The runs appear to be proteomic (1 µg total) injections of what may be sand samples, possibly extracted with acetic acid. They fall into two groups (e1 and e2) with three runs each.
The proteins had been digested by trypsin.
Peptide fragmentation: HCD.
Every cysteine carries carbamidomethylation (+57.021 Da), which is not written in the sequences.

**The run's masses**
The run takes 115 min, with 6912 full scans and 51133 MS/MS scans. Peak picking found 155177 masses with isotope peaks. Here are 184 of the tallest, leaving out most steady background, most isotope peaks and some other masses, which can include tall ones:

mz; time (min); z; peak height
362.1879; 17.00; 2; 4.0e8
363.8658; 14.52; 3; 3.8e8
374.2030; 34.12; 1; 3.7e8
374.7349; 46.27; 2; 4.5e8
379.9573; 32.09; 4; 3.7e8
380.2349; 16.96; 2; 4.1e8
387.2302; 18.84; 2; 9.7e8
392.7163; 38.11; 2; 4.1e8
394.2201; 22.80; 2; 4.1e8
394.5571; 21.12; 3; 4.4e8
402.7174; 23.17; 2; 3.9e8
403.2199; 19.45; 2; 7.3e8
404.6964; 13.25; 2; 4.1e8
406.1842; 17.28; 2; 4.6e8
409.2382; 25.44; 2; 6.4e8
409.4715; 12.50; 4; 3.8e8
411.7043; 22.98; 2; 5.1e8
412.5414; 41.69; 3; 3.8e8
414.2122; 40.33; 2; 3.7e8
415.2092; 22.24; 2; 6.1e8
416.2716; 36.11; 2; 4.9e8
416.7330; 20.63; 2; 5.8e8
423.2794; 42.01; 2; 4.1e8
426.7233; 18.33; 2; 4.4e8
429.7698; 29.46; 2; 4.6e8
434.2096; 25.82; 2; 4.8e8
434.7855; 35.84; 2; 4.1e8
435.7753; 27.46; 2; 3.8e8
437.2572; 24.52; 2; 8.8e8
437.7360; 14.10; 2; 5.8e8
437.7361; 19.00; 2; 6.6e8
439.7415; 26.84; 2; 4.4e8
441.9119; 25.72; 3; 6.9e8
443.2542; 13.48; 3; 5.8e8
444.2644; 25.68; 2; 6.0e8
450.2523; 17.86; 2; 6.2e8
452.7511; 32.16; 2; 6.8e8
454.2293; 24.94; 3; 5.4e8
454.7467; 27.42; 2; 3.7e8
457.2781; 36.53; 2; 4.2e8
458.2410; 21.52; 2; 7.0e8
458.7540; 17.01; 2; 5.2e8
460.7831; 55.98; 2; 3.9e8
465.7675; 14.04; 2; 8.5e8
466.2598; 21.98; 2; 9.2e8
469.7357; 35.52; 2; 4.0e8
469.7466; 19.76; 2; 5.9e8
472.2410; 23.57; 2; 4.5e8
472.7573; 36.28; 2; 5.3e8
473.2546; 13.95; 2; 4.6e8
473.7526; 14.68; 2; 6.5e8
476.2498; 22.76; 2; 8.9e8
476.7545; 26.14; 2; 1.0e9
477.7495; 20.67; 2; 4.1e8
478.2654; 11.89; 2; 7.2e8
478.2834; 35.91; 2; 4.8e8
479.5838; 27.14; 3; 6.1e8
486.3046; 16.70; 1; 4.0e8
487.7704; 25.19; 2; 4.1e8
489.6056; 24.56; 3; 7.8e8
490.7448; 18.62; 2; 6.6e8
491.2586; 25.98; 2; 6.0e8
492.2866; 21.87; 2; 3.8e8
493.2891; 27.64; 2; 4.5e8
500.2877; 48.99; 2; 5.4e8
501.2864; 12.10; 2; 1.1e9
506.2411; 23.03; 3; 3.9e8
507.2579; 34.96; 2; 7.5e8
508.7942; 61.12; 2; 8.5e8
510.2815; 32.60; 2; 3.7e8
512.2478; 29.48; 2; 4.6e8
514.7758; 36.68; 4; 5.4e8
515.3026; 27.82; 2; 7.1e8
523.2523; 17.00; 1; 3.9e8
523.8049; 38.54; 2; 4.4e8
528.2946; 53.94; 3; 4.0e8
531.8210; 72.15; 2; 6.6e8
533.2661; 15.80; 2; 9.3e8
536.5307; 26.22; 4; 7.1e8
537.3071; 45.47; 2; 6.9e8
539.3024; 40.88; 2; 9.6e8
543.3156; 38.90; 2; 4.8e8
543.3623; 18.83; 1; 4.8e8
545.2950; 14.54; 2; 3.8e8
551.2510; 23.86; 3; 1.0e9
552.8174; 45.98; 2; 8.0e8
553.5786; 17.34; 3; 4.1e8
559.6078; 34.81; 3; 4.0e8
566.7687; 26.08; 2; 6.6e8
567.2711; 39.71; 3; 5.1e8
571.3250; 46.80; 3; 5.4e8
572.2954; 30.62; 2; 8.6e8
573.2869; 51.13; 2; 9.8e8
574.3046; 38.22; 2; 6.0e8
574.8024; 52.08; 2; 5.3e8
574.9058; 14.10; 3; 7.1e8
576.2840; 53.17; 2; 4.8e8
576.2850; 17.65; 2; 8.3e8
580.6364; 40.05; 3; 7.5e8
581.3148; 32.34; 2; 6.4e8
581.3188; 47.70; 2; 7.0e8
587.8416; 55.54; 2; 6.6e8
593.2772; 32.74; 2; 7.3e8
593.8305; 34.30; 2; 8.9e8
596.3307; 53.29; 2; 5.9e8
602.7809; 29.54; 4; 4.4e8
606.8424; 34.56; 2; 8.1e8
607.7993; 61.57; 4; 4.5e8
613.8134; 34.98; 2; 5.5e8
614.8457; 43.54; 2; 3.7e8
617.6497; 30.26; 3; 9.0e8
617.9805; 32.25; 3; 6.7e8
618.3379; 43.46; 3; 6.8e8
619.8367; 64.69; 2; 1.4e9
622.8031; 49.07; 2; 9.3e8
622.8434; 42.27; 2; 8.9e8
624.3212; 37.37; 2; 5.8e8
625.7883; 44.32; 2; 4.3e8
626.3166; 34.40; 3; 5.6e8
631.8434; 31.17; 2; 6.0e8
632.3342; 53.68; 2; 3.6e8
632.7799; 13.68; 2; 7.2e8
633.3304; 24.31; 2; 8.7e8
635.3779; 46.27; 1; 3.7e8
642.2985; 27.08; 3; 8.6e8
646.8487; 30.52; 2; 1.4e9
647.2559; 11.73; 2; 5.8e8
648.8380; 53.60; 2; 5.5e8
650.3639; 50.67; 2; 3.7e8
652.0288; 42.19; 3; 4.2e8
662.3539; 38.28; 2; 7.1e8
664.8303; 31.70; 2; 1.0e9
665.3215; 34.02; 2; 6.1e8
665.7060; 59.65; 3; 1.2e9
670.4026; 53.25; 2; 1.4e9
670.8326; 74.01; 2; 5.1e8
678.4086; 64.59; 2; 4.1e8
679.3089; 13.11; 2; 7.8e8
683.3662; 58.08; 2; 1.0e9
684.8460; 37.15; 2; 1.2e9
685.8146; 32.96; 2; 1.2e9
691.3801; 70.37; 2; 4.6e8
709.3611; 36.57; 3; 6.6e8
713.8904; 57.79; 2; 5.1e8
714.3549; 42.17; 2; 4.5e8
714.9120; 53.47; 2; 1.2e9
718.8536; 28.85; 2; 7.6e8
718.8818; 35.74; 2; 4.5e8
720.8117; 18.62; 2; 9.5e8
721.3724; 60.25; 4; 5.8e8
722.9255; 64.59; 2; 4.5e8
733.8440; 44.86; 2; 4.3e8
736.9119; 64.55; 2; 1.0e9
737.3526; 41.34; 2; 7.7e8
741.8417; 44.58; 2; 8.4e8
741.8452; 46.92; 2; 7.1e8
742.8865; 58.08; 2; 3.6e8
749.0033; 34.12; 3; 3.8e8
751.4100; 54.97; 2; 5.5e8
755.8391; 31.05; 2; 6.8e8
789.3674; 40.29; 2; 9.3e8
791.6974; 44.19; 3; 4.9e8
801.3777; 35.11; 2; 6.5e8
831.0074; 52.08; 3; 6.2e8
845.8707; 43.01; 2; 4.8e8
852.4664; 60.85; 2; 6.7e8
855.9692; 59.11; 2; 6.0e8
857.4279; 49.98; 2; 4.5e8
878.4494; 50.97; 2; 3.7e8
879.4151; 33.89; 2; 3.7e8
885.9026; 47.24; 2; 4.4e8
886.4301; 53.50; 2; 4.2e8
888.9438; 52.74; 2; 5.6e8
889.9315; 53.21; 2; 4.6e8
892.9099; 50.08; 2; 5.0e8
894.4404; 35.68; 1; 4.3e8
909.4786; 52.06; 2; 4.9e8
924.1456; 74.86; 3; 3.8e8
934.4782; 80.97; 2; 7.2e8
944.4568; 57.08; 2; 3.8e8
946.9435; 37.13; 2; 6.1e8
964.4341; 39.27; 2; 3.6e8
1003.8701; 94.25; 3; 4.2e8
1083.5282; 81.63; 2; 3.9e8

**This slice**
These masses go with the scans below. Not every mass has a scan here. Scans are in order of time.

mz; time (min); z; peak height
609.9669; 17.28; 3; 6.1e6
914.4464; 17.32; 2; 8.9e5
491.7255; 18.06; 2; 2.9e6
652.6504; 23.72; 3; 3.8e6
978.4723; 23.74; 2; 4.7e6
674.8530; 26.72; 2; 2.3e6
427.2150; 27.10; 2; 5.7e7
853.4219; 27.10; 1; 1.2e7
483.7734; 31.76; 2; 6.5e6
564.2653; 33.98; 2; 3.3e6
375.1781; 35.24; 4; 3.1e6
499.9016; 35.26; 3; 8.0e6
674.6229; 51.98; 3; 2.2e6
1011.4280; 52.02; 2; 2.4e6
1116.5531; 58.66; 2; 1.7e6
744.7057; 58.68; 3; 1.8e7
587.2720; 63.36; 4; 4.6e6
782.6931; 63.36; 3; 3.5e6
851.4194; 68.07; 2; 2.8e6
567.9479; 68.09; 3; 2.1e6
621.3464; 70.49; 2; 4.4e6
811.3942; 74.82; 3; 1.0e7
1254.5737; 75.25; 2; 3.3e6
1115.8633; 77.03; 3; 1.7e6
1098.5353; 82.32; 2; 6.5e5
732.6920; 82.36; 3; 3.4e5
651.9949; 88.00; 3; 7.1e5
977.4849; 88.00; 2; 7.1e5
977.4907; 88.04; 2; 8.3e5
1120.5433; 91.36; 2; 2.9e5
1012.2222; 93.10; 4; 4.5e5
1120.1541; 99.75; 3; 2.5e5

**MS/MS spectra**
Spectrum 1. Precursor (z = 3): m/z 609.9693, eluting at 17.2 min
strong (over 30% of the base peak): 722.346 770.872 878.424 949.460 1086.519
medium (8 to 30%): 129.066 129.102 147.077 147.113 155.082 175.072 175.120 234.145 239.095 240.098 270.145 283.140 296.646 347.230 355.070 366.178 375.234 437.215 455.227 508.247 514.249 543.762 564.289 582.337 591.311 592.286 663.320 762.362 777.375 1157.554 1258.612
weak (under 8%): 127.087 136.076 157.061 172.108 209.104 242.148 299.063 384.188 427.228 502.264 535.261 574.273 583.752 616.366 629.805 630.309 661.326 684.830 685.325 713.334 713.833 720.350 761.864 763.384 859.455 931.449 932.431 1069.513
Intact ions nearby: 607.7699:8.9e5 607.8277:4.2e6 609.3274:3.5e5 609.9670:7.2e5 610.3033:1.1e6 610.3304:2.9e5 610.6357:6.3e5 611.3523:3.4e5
Best candidate: SSIPGQTAHATGETDTVR (confidence 0.99)
Peak assignments: 175.120 = y(1), 375.234 = y(3), 591.311 = y(5), 720.350 = y(6), 777.375 = y(7), 878.424 = y(8), 949.460 = y(9), 1086.519 = y(10), 543.762 = y(10)^2, 1157.554 = y(11), 1258.612 = y(12), 629.805 = y(12)^2, 722.346 = y(14)^2, 770.872 = y(15)^2, 514.249 = y(15)^3, 175.072 = b(2), 931.449 = y(9)-H2O, 932.431 = y(9)-NH3, 684.830 = y(13)-H2O^2, 685.325 = y(13)-NH3^2, 713.334 = y(14)-H2O^2, 713.833 = y(14)-NH3^2, 761.864 = y(15)-H2O^2, 762.362 = y(15)-NH3^2, 157.061 = b(2)-H2O, 270.145 = b(3)-H2O, 147.077 = a(2), 127.087 = internal PG-CO, 155.082 = internal PG, 209.104 = internal AH, 283.140 = internal PGQ, 384.188 = internal PGQT, 455.227 = internal PGQTA, 592.286 = internal PGQTAH, 630.309 = y(12)^2 13C

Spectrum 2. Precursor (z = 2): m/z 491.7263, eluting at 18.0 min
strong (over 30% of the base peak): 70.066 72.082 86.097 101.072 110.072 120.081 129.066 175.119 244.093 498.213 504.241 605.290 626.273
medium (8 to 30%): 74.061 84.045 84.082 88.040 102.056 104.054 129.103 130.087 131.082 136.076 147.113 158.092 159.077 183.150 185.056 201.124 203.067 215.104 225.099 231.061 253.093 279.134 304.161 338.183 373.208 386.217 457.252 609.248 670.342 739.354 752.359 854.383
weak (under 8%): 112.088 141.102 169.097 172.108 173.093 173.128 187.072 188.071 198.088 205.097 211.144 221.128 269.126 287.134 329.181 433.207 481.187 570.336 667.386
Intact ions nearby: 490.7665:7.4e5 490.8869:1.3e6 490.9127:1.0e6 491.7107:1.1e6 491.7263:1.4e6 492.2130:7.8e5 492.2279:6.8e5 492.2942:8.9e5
Best candidate: GADLQCYR (confidence 0.99)
Peak assignments: 175.119 = y(1), 338.183 = y(2), 498.213 = y(3), 626.273 = y(4), 739.354 = y(5), 854.383 = y(6), 129.066 = b(2), 244.093 = b(3), 158.092 = y(1)-NH3, 481.187 = y(3)-NH3, 609.248 = y(4)-NH3, 101.072 = a(2), 84.045 = Q-NH3 immonium, 86.097 = L/I immonium, 88.040 = D immonium, 112.088 = R-NH3 immonium, 136.076 = Y immonium
Probable second peptide in the scan: DDFTAEER/2 at m/z 491.71, with 231.061 = b(2), 304.161 = y(2), 433.207 = y(3), 504.241 = y(4), 605.290 = y(5), 752.359 = y(6)

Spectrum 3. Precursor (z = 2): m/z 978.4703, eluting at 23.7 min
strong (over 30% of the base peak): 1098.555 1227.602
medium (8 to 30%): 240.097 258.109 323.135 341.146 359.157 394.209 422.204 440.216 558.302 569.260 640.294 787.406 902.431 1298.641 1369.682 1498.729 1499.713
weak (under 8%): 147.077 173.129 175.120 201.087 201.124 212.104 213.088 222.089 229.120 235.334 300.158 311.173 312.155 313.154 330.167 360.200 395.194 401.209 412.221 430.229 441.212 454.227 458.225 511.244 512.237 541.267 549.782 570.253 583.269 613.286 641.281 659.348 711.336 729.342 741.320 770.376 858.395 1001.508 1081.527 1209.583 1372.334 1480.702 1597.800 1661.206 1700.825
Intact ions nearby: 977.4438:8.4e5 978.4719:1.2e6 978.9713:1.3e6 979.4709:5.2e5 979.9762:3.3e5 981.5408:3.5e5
Best candidate: EQTVEAAEPVDQTPTGQR (confidence 0.99)
Peak assignments: 175.120 = y(1), 360.200 = y(3), 558.302 = y(5), 659.348 = y(6), 787.406 = y(7), 902.431 = y(8), 1001.508 = y(9), 1098.555 = y(10), 549.782 = y(10)^2, 1227.602 = y(11), 1298.641 = y(12), 1369.682 = y(13), 1498.729 = y(14), 1597.800 = y(15), 258.109 = b(2), 359.157 = b(3), 458.225 = b(4), 729.342 = b(7), 858.395 = b(8), 541.267 = y(5)-NH3, 770.376 = y(7)-NH3, 1081.527 = y(10)-NH3, 1209.583 = y(11)-H2O, 1480.702 = y(14)-H2O, 240.097 = b(2)-H2O, 341.146 = b(3)-H2O, 440.216 = b(4)-H2O, 569.260 = b(5)-H2O, 640.294 = b(6)-H2O, 641.281 = b(6)-NH3, 711.336 = b(7)-H2O, 430.229 = a(4), 173.129 = internal TV-CO, 201.087 = internal EA, 201.124 = internal TV, 229.120 = internal VE, 300.158 = internal VEA, 312.155 = internal PVD, 330.167 = internal TVE

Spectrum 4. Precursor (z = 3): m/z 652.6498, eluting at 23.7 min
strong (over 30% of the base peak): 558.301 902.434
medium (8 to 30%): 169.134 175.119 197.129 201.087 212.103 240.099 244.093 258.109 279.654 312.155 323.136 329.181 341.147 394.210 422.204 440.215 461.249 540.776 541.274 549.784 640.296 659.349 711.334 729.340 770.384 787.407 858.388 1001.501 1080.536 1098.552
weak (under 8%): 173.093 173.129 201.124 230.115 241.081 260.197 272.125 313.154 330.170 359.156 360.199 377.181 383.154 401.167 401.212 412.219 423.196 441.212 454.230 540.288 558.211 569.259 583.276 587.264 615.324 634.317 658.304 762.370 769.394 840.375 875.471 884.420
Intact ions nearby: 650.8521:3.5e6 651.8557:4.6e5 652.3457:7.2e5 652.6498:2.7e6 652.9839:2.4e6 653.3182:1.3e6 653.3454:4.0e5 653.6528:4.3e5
Same neutral mass as scan 3, at another charge and at about the same time. The peaks in common include that scan's y(3), y(5), y(6), y(7), y(8), y(9), y(10) and y(10)^2.
Best candidate: EQTVEAAEPVDQTPTGQR (confidence 0.99)
Peak assignments: 175.119 = y(1), 360.199 = y(3), 461.249 = y(4), 558.301 = y(5), 279.654 = y(5)^2, 659.349 = y(6), 787.407 = y(7), 394.210 = y(7)^2, 902.434 = y(8), 1001.501 = y(9), 1098.552 = y(10), 549.784 = y(10)^2, 258.109 = b(2), 359.156 = b(3), 587.264 = b(5), 658.304 = b(6), 729.340 = b(7), 858.388 = b(8), 540.288 = y(5)-H2O, 541.274 = y(5)-NH3, 769.394 = y(7)-H2O, 770.384 = y(7)-NH3, 884.420 = y(8)-H2O, 1080.536 = y(10)-H2O, 540.776 = y(10)-H2O^2, 240.099 = b(2)-H2O, 241.081 = b(2)-NH3, 341.147 = b(3)-H2O, 440.215 = b(4)-H2O, 569.259 = b(5)-H2O, 640.296 = b(6)-H2O, 711.334 = b(7)-H2O, 840.375 = b(8)-H2O, 230.115 = a(2), 169.134 = internal PV-CO, 173.093 = internal EA-CO, 173.129 = internal TV-CO, 197.129 = internal PV, 201.087 = internal EA, 201.124 = internal TV, 244.093 = internal DQ, 272.125 = internal EAA, 312.155 = internal PVD, 329.181 = internal QTV, 401.167 = internal EAAE

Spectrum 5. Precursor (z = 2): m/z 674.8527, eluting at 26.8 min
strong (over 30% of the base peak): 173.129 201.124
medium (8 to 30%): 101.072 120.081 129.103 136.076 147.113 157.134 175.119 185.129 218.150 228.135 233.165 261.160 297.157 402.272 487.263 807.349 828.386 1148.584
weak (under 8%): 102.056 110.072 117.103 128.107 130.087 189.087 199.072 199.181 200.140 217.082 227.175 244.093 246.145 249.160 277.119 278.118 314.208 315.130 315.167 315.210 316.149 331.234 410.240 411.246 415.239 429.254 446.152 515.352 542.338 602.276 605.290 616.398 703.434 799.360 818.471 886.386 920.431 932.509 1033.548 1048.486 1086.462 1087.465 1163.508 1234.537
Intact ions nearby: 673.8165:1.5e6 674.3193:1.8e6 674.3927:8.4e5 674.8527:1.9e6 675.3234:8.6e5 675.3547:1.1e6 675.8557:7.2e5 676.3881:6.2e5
Best candidate: TVDTNDSTIALAK (confidence 0.99)
Peak assignments: 147.113 = y(1), 218.150 = y(2), 331.234 = y(3), 402.272 = y(4), 515.352 = y(5), 616.398 = y(6), 703.434 = y(7), 818.471 = y(8), 932.509 = y(9), 1033.548 = y(10), 1148.584 = y(11), 201.124 = b(2), 316.149 = b(3), 129.103 = y(1)-H2O, 130.087 = y(1)-NH3, 200.140 = y(2)-H2O, 314.208 = y(3)-NH3, 173.129 = a(2), 157.134 = internal IA-CO, 185.129 = internal IA, 189.087 = internal ST, 199.072 = internal DT-H2O, 217.082 = internal DT, 446.152 = internal DTND

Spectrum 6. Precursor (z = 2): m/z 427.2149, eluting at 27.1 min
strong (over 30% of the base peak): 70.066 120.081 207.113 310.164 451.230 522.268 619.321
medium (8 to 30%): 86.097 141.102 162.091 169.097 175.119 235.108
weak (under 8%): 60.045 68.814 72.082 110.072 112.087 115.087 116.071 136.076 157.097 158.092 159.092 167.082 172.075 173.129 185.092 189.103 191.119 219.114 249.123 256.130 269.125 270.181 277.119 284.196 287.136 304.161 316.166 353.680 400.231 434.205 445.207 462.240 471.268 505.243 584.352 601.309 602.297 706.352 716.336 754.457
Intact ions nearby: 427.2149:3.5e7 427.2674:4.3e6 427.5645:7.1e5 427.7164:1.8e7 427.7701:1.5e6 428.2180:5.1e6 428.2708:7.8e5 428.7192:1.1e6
Best candidate: FSPAFER (confidence 0.99)
Peak assignments: 175.119 = y(1), 304.161 = y(2), 451.230 = y(3), 522.268 = y(4), 619.321 = y(5), 310.164 = y(5)^2, 706.352 = y(6), 353.680 = y(6)^2, 235.108 = b(2), 158.092 = y(1)-NH3, 287.136 = y(2)-NH3, 434.205 = y(3)-NH3, 505.243 = y(4)-NH3, 601.309 = y(5)-H2O, 602.297 = y(5)-NH3, 207.113 = a(2), 141.102 = internal PA-CO, 157.097 = internal SP-CO, 167.082 = internal SP-H2O, 169.097 = internal PA, 185.092 = internal SP, 191.119 = internal AF-CO, 219.114 = internal AF, 249.123 = internal FE-CO, 256.130 = internal SPA, 277.119 = internal FE, 316.166 = internal PAF, 445.207 = internal PAFE, 60.045 = S immonium, 70.066 = P immonium, 112.087 = R-NH3 immonium, 120.081 = F immonium

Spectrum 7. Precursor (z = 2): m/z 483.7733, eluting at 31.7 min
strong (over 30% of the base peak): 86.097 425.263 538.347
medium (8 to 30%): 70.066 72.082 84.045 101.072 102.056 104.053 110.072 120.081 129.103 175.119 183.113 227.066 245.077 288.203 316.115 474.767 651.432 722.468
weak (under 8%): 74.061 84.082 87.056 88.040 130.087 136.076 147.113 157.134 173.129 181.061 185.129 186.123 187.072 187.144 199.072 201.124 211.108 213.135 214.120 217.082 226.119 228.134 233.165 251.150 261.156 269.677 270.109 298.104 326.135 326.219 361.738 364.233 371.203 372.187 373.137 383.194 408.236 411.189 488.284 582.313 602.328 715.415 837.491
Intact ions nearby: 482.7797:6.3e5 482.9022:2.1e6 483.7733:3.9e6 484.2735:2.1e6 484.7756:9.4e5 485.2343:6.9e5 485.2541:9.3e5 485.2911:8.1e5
Best candidate: EDALLHLR (confidence 0.99)
Peak assignments: 175.119 = y(1), 288.203 = y(2), 425.263 = y(3), 538.347 = y(4), 269.677 = y(4)^2, 651.432 = y(5), 326.219 = y(5)^2, 722.468 = y(6), 361.738 = y(6)^2, 837.491 = y(7), 245.077 = b(2), 316.115 = b(3), 408.236 = y(3)-NH3, 227.066 = b(2)-H2O, 298.104 = b(3)-H2O, 411.189 = b(4)-H2O, 102.056 = a(1), 217.082 = a(2), 474.767 = p-H2O^2, 157.134 = internal AL-CO, 185.129 = internal AL, 187.072 = internal DA, 251.150 = internal LH, 364.233 = internal LLH, 84.045 = E-H2O immonium, 86.097 = L/I immonium, 88.040 = D immonium, 110.072 = H immonium

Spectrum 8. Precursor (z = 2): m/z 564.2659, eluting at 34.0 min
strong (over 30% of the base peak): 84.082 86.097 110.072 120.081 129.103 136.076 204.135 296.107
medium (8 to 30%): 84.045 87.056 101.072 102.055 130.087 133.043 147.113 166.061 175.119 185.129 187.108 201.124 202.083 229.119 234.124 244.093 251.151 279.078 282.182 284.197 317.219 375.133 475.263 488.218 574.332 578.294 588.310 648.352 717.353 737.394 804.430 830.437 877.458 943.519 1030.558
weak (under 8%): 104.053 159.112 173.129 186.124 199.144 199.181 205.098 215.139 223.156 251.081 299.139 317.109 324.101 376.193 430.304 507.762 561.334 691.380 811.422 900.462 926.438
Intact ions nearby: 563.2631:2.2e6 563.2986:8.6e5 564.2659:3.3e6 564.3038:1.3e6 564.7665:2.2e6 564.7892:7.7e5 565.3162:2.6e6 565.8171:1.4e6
Best candidate: CYNEMLIGK (confidence 0.99)
Peak assignments: 147.113 = y(1), 204.135 = y(2), 317.219 = y(3), 430.304 = y(4), 804.430 = y(7), 324.101 = b(2), 129.103 = y(1)-H2O, 130.087 = y(1)-NH3, 186.124 = y(2)-H2O, 187.108 = y(2)-NH3, 133.043 = a(1), 296.107 = a(2), 284.197 = internal LIG, 375.133 = internal NEM, 488.218 = internal NEML, 84.045 = E-H2O immonium, 84.082 = K-NH3 immonium, 86.097 = L/I immonium, 87.056 = N immonium, 102.055 = E immonium, 104.053 = M immonium, 136.076 = Y immonium

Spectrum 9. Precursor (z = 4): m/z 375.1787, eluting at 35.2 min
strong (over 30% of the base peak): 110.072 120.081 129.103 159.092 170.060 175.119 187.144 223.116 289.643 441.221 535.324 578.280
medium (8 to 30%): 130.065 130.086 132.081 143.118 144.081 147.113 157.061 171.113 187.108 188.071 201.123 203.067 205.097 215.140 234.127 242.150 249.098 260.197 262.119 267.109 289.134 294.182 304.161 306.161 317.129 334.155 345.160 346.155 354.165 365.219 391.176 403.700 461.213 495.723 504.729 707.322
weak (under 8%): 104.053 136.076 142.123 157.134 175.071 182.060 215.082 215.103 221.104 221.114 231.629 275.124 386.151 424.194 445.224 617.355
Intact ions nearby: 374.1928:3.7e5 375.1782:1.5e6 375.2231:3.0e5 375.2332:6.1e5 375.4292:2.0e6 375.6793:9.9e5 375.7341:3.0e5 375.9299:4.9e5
Best candidate: WFGVSDVEHHER (confidence 0.99)
Peak assignments: 175.119 = y(1), 304.161 = y(2), 441.221 = y(3), 221.114 = y(3)^2, 578.280 = y(4), 289.643 = y(4)^2, 707.322 = y(5), 354.165 = y(5)^2, 403.700 = y(6)^2, 461.213 = y(7)^2, 504.729 = y(8)^2, 334.155 = b(2), 391.176 = b(3), 424.194 = y(3)-NH3, 345.160 = y(5)-H2O^2, 495.723 = y(8)-H2O^2, 306.161 = a(2), 175.071 = internal SD-CO, 187.108 = internal VS, 203.067 = internal SD, 205.097 = internal FG, 215.103 = internal DV, 249.098 = internal EH-H2O, 267.109 = internal EH, 275.124 = internal HH, 110.072 = H immonium, 120.081 = F immonium, 159.092 = W immonium

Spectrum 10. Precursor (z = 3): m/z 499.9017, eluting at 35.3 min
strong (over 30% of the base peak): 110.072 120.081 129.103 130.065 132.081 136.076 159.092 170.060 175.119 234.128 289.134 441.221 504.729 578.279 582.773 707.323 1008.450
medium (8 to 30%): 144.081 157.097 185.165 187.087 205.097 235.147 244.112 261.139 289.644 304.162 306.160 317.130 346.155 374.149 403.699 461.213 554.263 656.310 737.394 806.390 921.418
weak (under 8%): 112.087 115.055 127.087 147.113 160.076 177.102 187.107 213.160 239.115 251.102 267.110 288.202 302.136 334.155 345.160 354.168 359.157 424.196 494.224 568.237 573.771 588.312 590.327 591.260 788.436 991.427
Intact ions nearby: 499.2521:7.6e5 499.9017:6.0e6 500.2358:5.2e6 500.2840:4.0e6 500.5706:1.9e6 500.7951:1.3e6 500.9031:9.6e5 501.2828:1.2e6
The same neutral mass as scan 9, in a different charge state and at about the same time. Recurring here: scan 9's y(3), y(4), y(4)^2, y(5), y(5)^2, y(6)^2, y(7)^2 and y(8)^2.
Best candidate: WFGVSDVEHHER (confidence 0.99)
Peak assignments: 175.119 = y(1), 304.162 = y(2), 441.221 = y(3), 578.279 = y(4), 289.644 = y(4)^2, 707.323 = y(5), 354.168 = y(5)^2, 806.390 = y(6), 403.699 = y(6)^2, 921.418 = y(7), 461.213 = y(7)^2, 1008.450 = y(8), 504.729 = y(8)^2, 554.263 = y(9)^2, 582.773 = y(10)^2, 656.310 = y(11)^2, 334.155 = b(2), 424.196 = y(3)-NH3, 345.160 = y(5)-H2O^2, 991.427 = y(8)-NH3, 573.771 = y(10)-H2O^2, 306.160 = a(2), 494.224 = p-NH3^3, 129.103 = internal GV-CO, 157.097 = internal GV, 177.102 = internal FG-CO, 187.107 = internal VS, 205.097 = internal FG, 239.115 = internal EH-CO, 267.110 = internal EH, 302.136 = internal VSD, 359.157 = internal GVSD, 110.072 = H immonium, 112.087 = R-NH3 immonium, 120.081 = F immonium, 159.092 = W immonium

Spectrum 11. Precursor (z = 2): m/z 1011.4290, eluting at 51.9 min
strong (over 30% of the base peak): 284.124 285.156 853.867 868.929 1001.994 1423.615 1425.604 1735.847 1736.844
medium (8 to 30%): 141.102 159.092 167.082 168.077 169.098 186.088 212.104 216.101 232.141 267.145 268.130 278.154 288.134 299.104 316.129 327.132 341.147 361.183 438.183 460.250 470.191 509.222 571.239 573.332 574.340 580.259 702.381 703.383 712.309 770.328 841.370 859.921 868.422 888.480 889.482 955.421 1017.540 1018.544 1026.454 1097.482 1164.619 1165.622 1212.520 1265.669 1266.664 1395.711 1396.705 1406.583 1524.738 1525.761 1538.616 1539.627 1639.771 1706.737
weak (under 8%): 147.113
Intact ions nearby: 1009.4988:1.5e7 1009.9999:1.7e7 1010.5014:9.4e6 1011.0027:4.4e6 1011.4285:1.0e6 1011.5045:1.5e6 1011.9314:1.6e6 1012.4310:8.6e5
Best candidate: WEPADPNDAANNFAACMK (confidence 0.99)
Peak assignments: 147.113 = y(1), 278.154 = y(2), 438.183 = y(3), 509.222 = y(4), 580.259 = y(5), 841.370 = y(7), 955.421 = y(8), 1026.454 = y(9), 1097.482 = y(10), 1212.520 = y(11), 1423.615 = y(13), 712.309 = y(13)^2, 1706.737 = y(16), 853.867 = y(16)^2, 316.129 = b(2), 1406.583 = y(13)-NH3, 288.134 = a(2), 284.124 = internal PAD, 327.132 = internal DPN, 159.092 = W immonium

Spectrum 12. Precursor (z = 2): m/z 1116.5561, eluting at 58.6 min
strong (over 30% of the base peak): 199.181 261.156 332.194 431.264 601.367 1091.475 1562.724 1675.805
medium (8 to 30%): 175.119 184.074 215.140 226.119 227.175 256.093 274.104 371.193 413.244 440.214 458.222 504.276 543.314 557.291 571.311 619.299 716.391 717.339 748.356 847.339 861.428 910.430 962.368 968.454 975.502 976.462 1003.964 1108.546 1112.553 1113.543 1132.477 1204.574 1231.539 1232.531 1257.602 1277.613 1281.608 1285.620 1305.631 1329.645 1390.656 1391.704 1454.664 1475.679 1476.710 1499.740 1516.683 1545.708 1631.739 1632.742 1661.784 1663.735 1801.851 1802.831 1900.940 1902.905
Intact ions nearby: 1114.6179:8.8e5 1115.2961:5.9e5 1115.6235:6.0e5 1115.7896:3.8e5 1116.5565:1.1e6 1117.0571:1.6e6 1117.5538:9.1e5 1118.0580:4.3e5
Best candidate: LLADSAVSFTDHCVDGIVANK (confidence 0.99)
Peak assignments: 261.156 = y(2), 332.194 = y(3), 431.264 = y(4), 601.367 = y(6), 716.391 = y(7), 975.502 = y(9), 1112.553 = y(10), 1475.679 = y(13), 1562.724 = y(14), 1661.784 = y(15), 910.430 = y(17)^2, 227.175 = b(2), 413.244 = b(4), 571.311 = b(6), 1257.602 = b(12), 1516.683 = b(14), 1631.739 = b(15), 1801.851 = b(17), 1900.940 = b(18), 1545.708 = y(14)-NH3, 1802.831 = y(17)-NH3, 199.181 = a(2), 543.314 = a(6), 256.093 = internal ADS-H2O, 274.104 = internal ADS, 1632.742 = b(15) 13C

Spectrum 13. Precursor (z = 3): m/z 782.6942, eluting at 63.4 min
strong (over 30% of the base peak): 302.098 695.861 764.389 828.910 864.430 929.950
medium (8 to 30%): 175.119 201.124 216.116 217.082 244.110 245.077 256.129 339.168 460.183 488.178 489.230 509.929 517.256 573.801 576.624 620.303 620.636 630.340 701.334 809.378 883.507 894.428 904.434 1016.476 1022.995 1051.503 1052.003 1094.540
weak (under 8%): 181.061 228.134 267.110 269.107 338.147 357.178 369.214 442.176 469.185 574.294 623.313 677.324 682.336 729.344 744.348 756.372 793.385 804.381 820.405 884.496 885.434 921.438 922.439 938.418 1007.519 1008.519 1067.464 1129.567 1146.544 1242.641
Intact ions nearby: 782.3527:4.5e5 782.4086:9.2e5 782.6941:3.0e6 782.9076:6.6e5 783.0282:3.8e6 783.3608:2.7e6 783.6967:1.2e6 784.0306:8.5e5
Best candidate: DEGWMAEHMLIMGVTRPCGR (confidence 0.99)
Peak assignments: 175.119 = y(1), 517.256 = y(9)^2, 573.801 = y(10)^2, 630.340 = y(11)^2, 695.861 = y(12)^2, 764.389 = y(13)^2, 828.910 = y(14)^2, 864.430 = y(15)^2, 929.950 = y(16)^2, 1022.995 = y(17)^2, 1051.503 = y(18)^2, 701.334 = y(18)^3, 744.348 = y(19)^3, 245.077 = b(2), 302.098 = b(3), 488.178 = b(4), 729.344 = y(6)-NH3, 885.434 = y(8)-NH3, 1016.476 = y(9)-NH3, 1129.567 = y(10)-NH3, 1242.641 = y(11)-NH3, 820.405 = y(14)-NH3^2, 921.438 = y(16)-NH3^2, 217.082 = a(2), 460.183 = a(4), 201.124 = internal VT, 216.116 = internal GW-CO, 244.110 = internal GW, 267.110 = internal EH, 269.107 = internal HM, 338.147 = internal AEH, 469.185 = internal MAEH, 1052.003 = y(18)^2 13C

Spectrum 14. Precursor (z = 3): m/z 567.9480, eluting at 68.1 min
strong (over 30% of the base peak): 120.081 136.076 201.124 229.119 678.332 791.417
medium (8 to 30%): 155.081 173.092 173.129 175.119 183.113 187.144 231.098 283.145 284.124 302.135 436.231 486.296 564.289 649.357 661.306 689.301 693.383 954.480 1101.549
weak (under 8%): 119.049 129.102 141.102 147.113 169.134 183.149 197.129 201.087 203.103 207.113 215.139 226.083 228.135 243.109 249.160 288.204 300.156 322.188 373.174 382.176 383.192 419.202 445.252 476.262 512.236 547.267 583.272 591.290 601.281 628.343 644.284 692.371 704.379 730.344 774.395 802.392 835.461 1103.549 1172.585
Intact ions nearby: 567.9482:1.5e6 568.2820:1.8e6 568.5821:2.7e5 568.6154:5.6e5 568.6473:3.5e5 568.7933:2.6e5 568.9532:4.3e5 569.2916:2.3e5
Best candidate: DLATEAFYINQNFR (confidence 0.99)
Peak assignments: 175.119 = y(1), 322.188 = y(2), 436.231 = y(3), 564.289 = y(4), 678.332 = y(5), 791.417 = y(6), 954.480 = y(7), 1101.549 = y(8), 1172.585 = y(9), 229.119 = b(2), 300.156 = b(3), 601.281 = b(6), 419.202 = y(3)-NH3, 547.267 = y(4)-NH3, 661.306 = y(5)-NH3, 774.395 = y(6)-NH3, 383.192 = b(4)-H2O, 512.236 = b(5)-H2O, 583.272 = b(6)-H2O, 730.344 = b(7)-H2O, 201.124 = a(2), 155.081 = internal AT-H2O, 173.092 = internal AT, 201.087 = internal EA, 203.103 = internal TE-CO, 228.135 = internal IN, 231.098 = internal TE, 243.109 = internal NQ, 284.124 = internal ATE-H2O, 302.135 = internal ATE, 373.174 = internal ATEA, 382.176 = internal AFY, 120.081 = F immonium, 136.076 = Y immonium

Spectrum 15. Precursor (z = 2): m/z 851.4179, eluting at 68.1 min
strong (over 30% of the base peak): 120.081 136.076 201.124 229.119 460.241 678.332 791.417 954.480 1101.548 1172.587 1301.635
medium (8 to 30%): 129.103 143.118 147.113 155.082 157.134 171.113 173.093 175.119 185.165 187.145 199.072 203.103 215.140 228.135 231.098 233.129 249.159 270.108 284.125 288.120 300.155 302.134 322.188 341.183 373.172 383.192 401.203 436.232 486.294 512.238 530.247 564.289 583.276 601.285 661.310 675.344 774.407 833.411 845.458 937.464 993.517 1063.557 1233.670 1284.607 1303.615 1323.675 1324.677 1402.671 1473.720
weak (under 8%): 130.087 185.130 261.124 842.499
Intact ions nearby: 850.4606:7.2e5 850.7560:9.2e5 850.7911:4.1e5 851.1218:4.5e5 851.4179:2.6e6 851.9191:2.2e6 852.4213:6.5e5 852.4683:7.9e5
The same neutral mass as scan 14, at another charge and at about the same time. Shared peaks include that scan's y(2), y(3), y(4), y(5), y(6), y(7), y(8) and y(9).
Best candidate: DLATEAFYINQNFR (confidence 0.99)
Peak assignments: 175.119 = y(1), 322.188 = y(2), 436.232 = y(3), 564.289 = y(4), 678.332 = y(5), 791.417 = y(6), 954.480 = y(7), 1101.548 = y(8), 1172.587 = y(9), 1301.635 = y(10), 1402.671 = y(11), 1473.720 = y(12), 229.119 = b(2), 300.155 = b(3), 401.203 = b(4), 530.247 = b(5), 601.285 = b(6), 661.310 = y(5)-NH3, 1284.607 = y(10)-NH3, 383.192 = b(4)-H2O, 512.238 = b(5)-H2O, 583.276 = b(6)-H2O, 201.124 = a(2), 155.082 = internal AT-H2O, 157.134 = internal LA-CO, 173.093 = internal AT, 185.130 = internal LA, 203.103 = internal TE-CO, 231.098 = internal TE, 284.125 = internal ATE-H2O, 302.134 = internal ATE, 373.172 = internal ATEA, 120.081 = F immonium, 136.076 = Y immonium
Probable second peptide in the scan: AVGFDLEIHNEPYAFAVTVNGER/3 at m/z 850.09, with 171.113 = b(2), 228.135 = b(3), 675.344 = y(6), 774.407 = y(7), 1063.557 = y(10), 1323.675 = y(12)

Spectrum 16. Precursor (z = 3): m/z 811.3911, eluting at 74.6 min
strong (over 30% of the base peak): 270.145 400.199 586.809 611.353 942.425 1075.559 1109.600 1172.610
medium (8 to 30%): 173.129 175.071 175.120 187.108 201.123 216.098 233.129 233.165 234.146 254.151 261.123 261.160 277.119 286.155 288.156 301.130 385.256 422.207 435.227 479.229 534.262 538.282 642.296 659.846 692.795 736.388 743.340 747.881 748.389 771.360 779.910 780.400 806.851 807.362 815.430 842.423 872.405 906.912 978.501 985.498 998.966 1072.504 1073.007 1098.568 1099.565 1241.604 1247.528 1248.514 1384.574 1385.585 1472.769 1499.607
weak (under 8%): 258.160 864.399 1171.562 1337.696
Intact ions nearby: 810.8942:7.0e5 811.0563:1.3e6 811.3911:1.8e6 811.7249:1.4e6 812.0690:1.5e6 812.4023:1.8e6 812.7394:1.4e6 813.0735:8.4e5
Best candidate: SSLFLASLLDHGGCMVTYGGMSK via the M+1 peak (confidence 0.99)
Peak assignments: 234.146 = y(2), 422.207 = y(4), 479.229 = y(5), 642.296 = y(6), 743.340 = y(7), 1247.528 = y(12), 1384.574 = y(13), 692.795 = y(13)^2, 1499.607 = y(14), 806.851 = y(15)^2, 906.912 = y(17)^2, 942.425 = y(18)^2, 998.966 = y(19)^2, 1072.504 = y(20)^2, 175.071 = b(2), 288.156 = b(3), 435.227 = b(4), 270.145 = b(3)-H2O, 1073.007 = y(20)^2 13C, 1385.585 = y(13) 13C

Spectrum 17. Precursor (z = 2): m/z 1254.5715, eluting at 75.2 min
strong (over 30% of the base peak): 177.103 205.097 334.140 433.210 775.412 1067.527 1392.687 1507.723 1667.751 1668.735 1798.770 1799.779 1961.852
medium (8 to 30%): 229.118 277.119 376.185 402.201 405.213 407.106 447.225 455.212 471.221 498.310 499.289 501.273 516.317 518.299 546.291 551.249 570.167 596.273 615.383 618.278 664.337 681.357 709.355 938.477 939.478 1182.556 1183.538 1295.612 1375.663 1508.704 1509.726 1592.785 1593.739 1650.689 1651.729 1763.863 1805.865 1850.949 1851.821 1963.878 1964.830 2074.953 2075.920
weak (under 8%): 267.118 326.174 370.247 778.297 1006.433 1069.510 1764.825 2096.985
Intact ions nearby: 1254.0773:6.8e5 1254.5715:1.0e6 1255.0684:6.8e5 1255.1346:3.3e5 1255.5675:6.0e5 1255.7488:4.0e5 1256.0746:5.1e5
Best candidate: no peptide assigned

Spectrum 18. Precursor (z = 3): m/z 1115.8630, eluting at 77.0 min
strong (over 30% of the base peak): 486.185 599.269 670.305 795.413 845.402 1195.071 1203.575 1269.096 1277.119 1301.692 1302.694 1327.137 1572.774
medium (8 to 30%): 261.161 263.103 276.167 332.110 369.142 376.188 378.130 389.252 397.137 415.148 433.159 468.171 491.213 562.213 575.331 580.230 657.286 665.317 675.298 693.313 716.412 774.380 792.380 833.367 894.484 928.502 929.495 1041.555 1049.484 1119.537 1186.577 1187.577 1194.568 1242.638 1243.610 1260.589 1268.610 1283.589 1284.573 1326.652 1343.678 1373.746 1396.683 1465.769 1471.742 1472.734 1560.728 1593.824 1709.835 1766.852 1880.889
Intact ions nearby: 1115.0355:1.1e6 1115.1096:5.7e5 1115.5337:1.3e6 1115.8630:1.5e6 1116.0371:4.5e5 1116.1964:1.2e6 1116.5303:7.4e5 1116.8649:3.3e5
Best candidate: TTDDFLVFPANENNGHTQTNSFVGYWITR via the M+1 peak (confidence 0.99)
Peak assignments: 276.167 = y(2), 389.252 = y(3), 575.331 = y(4), 795.413 = y(6), 894.484 = y(7), 1041.555 = y(8), 1242.638 = y(10), 1343.678 = y(11), 1471.742 = y(12), 1572.774 = y(13), 1709.835 = y(14), 1766.852 = y(15), 1880.889 = y(16), 1119.537 = y(19)^2, 1203.575 = y(21)^2, 1277.119 = y(22)^2, 1326.652 = y(23)^2, 433.159 = b(4), 580.230 = b(5), 693.313 = b(6), 792.380 = b(7), 1194.568 = y(21)-H2O^2, 1195.071 = y(21)-NH3^2, 1268.610 = y(22)-NH3^2, 415.148 = b(4)-H2O, 562.213 = b(5)-H2O, 675.298 = b(6)-H2O, 774.380 = b(7)-H2O, 665.317 = a(6), 261.161 = internal FL, 263.103 = internal DF, 332.110 = internal TDD, 376.188 = internal DFL, 378.130 = internal DDF, 491.213 = internal DDFL, 1472.734 = y(12) 13C

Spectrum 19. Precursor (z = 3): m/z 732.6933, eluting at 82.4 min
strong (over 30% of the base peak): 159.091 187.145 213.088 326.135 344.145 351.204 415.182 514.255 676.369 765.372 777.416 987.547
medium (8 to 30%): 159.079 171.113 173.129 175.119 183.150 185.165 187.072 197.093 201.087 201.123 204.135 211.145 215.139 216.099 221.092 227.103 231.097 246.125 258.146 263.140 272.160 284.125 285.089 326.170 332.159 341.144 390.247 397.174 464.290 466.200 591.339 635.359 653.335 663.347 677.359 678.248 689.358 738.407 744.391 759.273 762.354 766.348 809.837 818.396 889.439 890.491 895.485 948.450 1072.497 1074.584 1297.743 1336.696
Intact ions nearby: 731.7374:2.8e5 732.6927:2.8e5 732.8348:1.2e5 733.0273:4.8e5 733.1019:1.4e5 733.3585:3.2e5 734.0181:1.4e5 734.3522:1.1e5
Best candidate: [Acetyl]-ATEAVYGSWDSPITPDLFGK (confidence 0.99)
Peak assignments: 204.135 = y(2), 351.204 = y(3), 464.290 = y(4), 676.369 = y(6), 777.416 = y(7), 890.491 = y(8), 987.547 = y(9), 1074.584 = y(10), 344.145 = b(3), 415.182 = b(4), 514.255 = b(5), 197.093 = b(2)-H2O, 326.135 = b(3)-H2O, 397.174 = b(4)-H2O, 171.113 = internal AV, 183.150 = internal PI-CO, 187.145 = internal IT-CO, 201.087 = internal EA, 211.145 = internal PI, 213.088 = internal PD, 215.139 = internal IT, 221.092 = internal YG, 231.097 = internal TE, 263.140 = internal VY, 326.170 = internal PDL, 159.091 = W immonium

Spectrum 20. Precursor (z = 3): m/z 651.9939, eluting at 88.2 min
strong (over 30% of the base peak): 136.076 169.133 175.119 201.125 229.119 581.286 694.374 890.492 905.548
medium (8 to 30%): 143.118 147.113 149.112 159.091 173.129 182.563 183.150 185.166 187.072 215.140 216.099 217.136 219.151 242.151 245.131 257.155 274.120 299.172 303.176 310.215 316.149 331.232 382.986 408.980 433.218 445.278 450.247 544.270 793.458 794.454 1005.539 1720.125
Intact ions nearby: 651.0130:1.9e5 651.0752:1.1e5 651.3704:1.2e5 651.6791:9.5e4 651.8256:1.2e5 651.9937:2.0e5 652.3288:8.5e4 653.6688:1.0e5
Best candidate: LDLSDLYEDPVLMFQR (confidence 0.99)
Peak assignments: 175.119 = y(1), 303.176 = y(2), 450.247 = y(3), 581.286 = y(4), 694.374 = y(5), 890.492 = y(7), 229.119 = b(2), 544.270 = b(5), 433.218 = y(3)-NH3, 201.125 = a(2), 217.136 = internal LM-CO, 245.131 = internal LM, 310.215 = internal PVL, 316.149 = internal DLS, 136.076 = Y immonium

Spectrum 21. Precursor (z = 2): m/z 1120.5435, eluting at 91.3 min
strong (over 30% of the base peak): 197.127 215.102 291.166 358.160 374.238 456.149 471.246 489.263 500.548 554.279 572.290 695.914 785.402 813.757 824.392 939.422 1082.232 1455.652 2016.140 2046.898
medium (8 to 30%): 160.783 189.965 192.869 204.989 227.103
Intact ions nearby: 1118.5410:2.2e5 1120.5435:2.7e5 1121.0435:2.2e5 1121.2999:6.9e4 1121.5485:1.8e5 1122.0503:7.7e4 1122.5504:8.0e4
Best candidate: [Acetyl]-TVDLTNVFQQIDGDYDNLK (confidence 0.90)
Peak assignments: 374.238 = y(3), 489.263 = y(4), 824.392 = y(7), 939.422 = y(8), 1455.652 = y(12), 358.160 = b(3), 471.246 = b(4), 572.290 = b(5), 785.402 = b(7), 554.279 = b(5)-H2O, 215.102 = internal VD

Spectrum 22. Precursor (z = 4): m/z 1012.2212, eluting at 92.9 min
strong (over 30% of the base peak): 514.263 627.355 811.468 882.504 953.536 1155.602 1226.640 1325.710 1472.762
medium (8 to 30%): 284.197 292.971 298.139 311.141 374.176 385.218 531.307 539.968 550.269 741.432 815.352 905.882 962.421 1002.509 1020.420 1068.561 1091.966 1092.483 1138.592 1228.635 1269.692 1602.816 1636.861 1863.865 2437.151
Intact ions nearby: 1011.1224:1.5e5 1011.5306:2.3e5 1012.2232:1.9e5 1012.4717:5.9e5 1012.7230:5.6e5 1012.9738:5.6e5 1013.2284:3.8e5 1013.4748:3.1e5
Best candidate: MEISDSTTAVRPFDSDDWEVEYFVASDAAAIIEHTK (confidence 0.90)
Peak assignments: 385.218 = y(3), 514.263 = y(4), 811.468 = y(7), 882.504 = y(8), 953.536 = y(9), 1068.561 = y(10), 1155.602 = y(11), 1226.640 = y(12), 1325.710 = y(13), 1472.762 = y(14), 374.176 = b(3), 1091.966 = b(19)^2, 311.141 = internal YF

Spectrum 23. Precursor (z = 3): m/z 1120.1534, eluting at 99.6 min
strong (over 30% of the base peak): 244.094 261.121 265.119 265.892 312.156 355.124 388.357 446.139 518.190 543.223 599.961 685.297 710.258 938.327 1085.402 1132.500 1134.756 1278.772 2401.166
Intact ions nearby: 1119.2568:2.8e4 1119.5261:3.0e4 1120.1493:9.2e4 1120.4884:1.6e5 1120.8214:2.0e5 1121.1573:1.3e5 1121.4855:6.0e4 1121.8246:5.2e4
Best candidate: [Gln->pyro-Glu]-QSSCYSNQFVPVDCAAAFGNEYITYIENQ (confidence 0.60) or anything else (confidence 0.40)
Peak assignments: 261.121 = y(2), 446.139 = b(4), 938.327 = b(8), 1085.402 = b(9), 244.094 = y(2)-NH3, 312.156 = internal PVD, 543.223 = internal PVDCA

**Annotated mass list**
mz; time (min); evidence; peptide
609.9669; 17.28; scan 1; SSIPGQTAHATGETDTVR
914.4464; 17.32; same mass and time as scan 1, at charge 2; SSIPGQTAHATGETDTVR
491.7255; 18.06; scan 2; GADLQCYR
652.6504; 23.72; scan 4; EQTVEAAEPVDQTPTGQR
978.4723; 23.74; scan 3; EQTVEAAEPVDQTPTGQR
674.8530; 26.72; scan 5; TVDTNDSTIALAK
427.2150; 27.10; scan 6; FSPAFER
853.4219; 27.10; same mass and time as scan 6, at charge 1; FSPAFER
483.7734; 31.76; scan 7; EDALLHLR
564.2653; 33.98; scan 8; CYNEMLIGK
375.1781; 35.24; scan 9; WFGVSDVEHHER
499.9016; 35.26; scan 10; WFGVSDVEHHER
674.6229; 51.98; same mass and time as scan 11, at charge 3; WEPADPNDAANNFAACMK
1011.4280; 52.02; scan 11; WEPADPNDAANNFAACMK
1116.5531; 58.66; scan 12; LLADSAVSFTDHCVDGIVANK
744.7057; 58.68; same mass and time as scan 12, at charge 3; LLADSAVSFTDHCVDGIVANK
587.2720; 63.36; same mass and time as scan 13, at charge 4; DEGWMAEHMLIMGVTRPCGR
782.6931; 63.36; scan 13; DEGWMAEHMLIMGVTRPCGR
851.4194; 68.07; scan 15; DLATEAFYINQNFR
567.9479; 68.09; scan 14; DLATEAFYINQNFR
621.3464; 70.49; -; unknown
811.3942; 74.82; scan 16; SSLFLASLLDHGGCMVTYGGMSK via the M+1 peak
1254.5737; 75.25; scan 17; unknown
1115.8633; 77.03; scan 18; TTDDFLVFPANENNGHTQTNSFVGYWITR via the M+1 peak
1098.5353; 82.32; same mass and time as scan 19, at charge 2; [Acetyl]-ATEAVYGSWDSPITPDLFGK
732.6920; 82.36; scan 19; [Acetyl]-ATEAVYGSWDSPITPDLFGK
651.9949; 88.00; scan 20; LDLSDLYEDPVLMFQR
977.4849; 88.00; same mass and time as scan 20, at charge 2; LDLSDLYEDPVLMFQR
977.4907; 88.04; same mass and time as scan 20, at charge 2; LDLSDLYEDPVLMFQR
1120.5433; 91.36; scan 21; [Acetyl]-TVDLTNVFQQIDGDYDNLK
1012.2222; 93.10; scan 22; MEISDSTTAVRPFDSDDWEVEYFVASDAAAIIEHTK
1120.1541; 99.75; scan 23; [Gln->pyro-Glu]-QSSCYSNQFVPVDCAAAFGNEYITYIENQ (uncertain)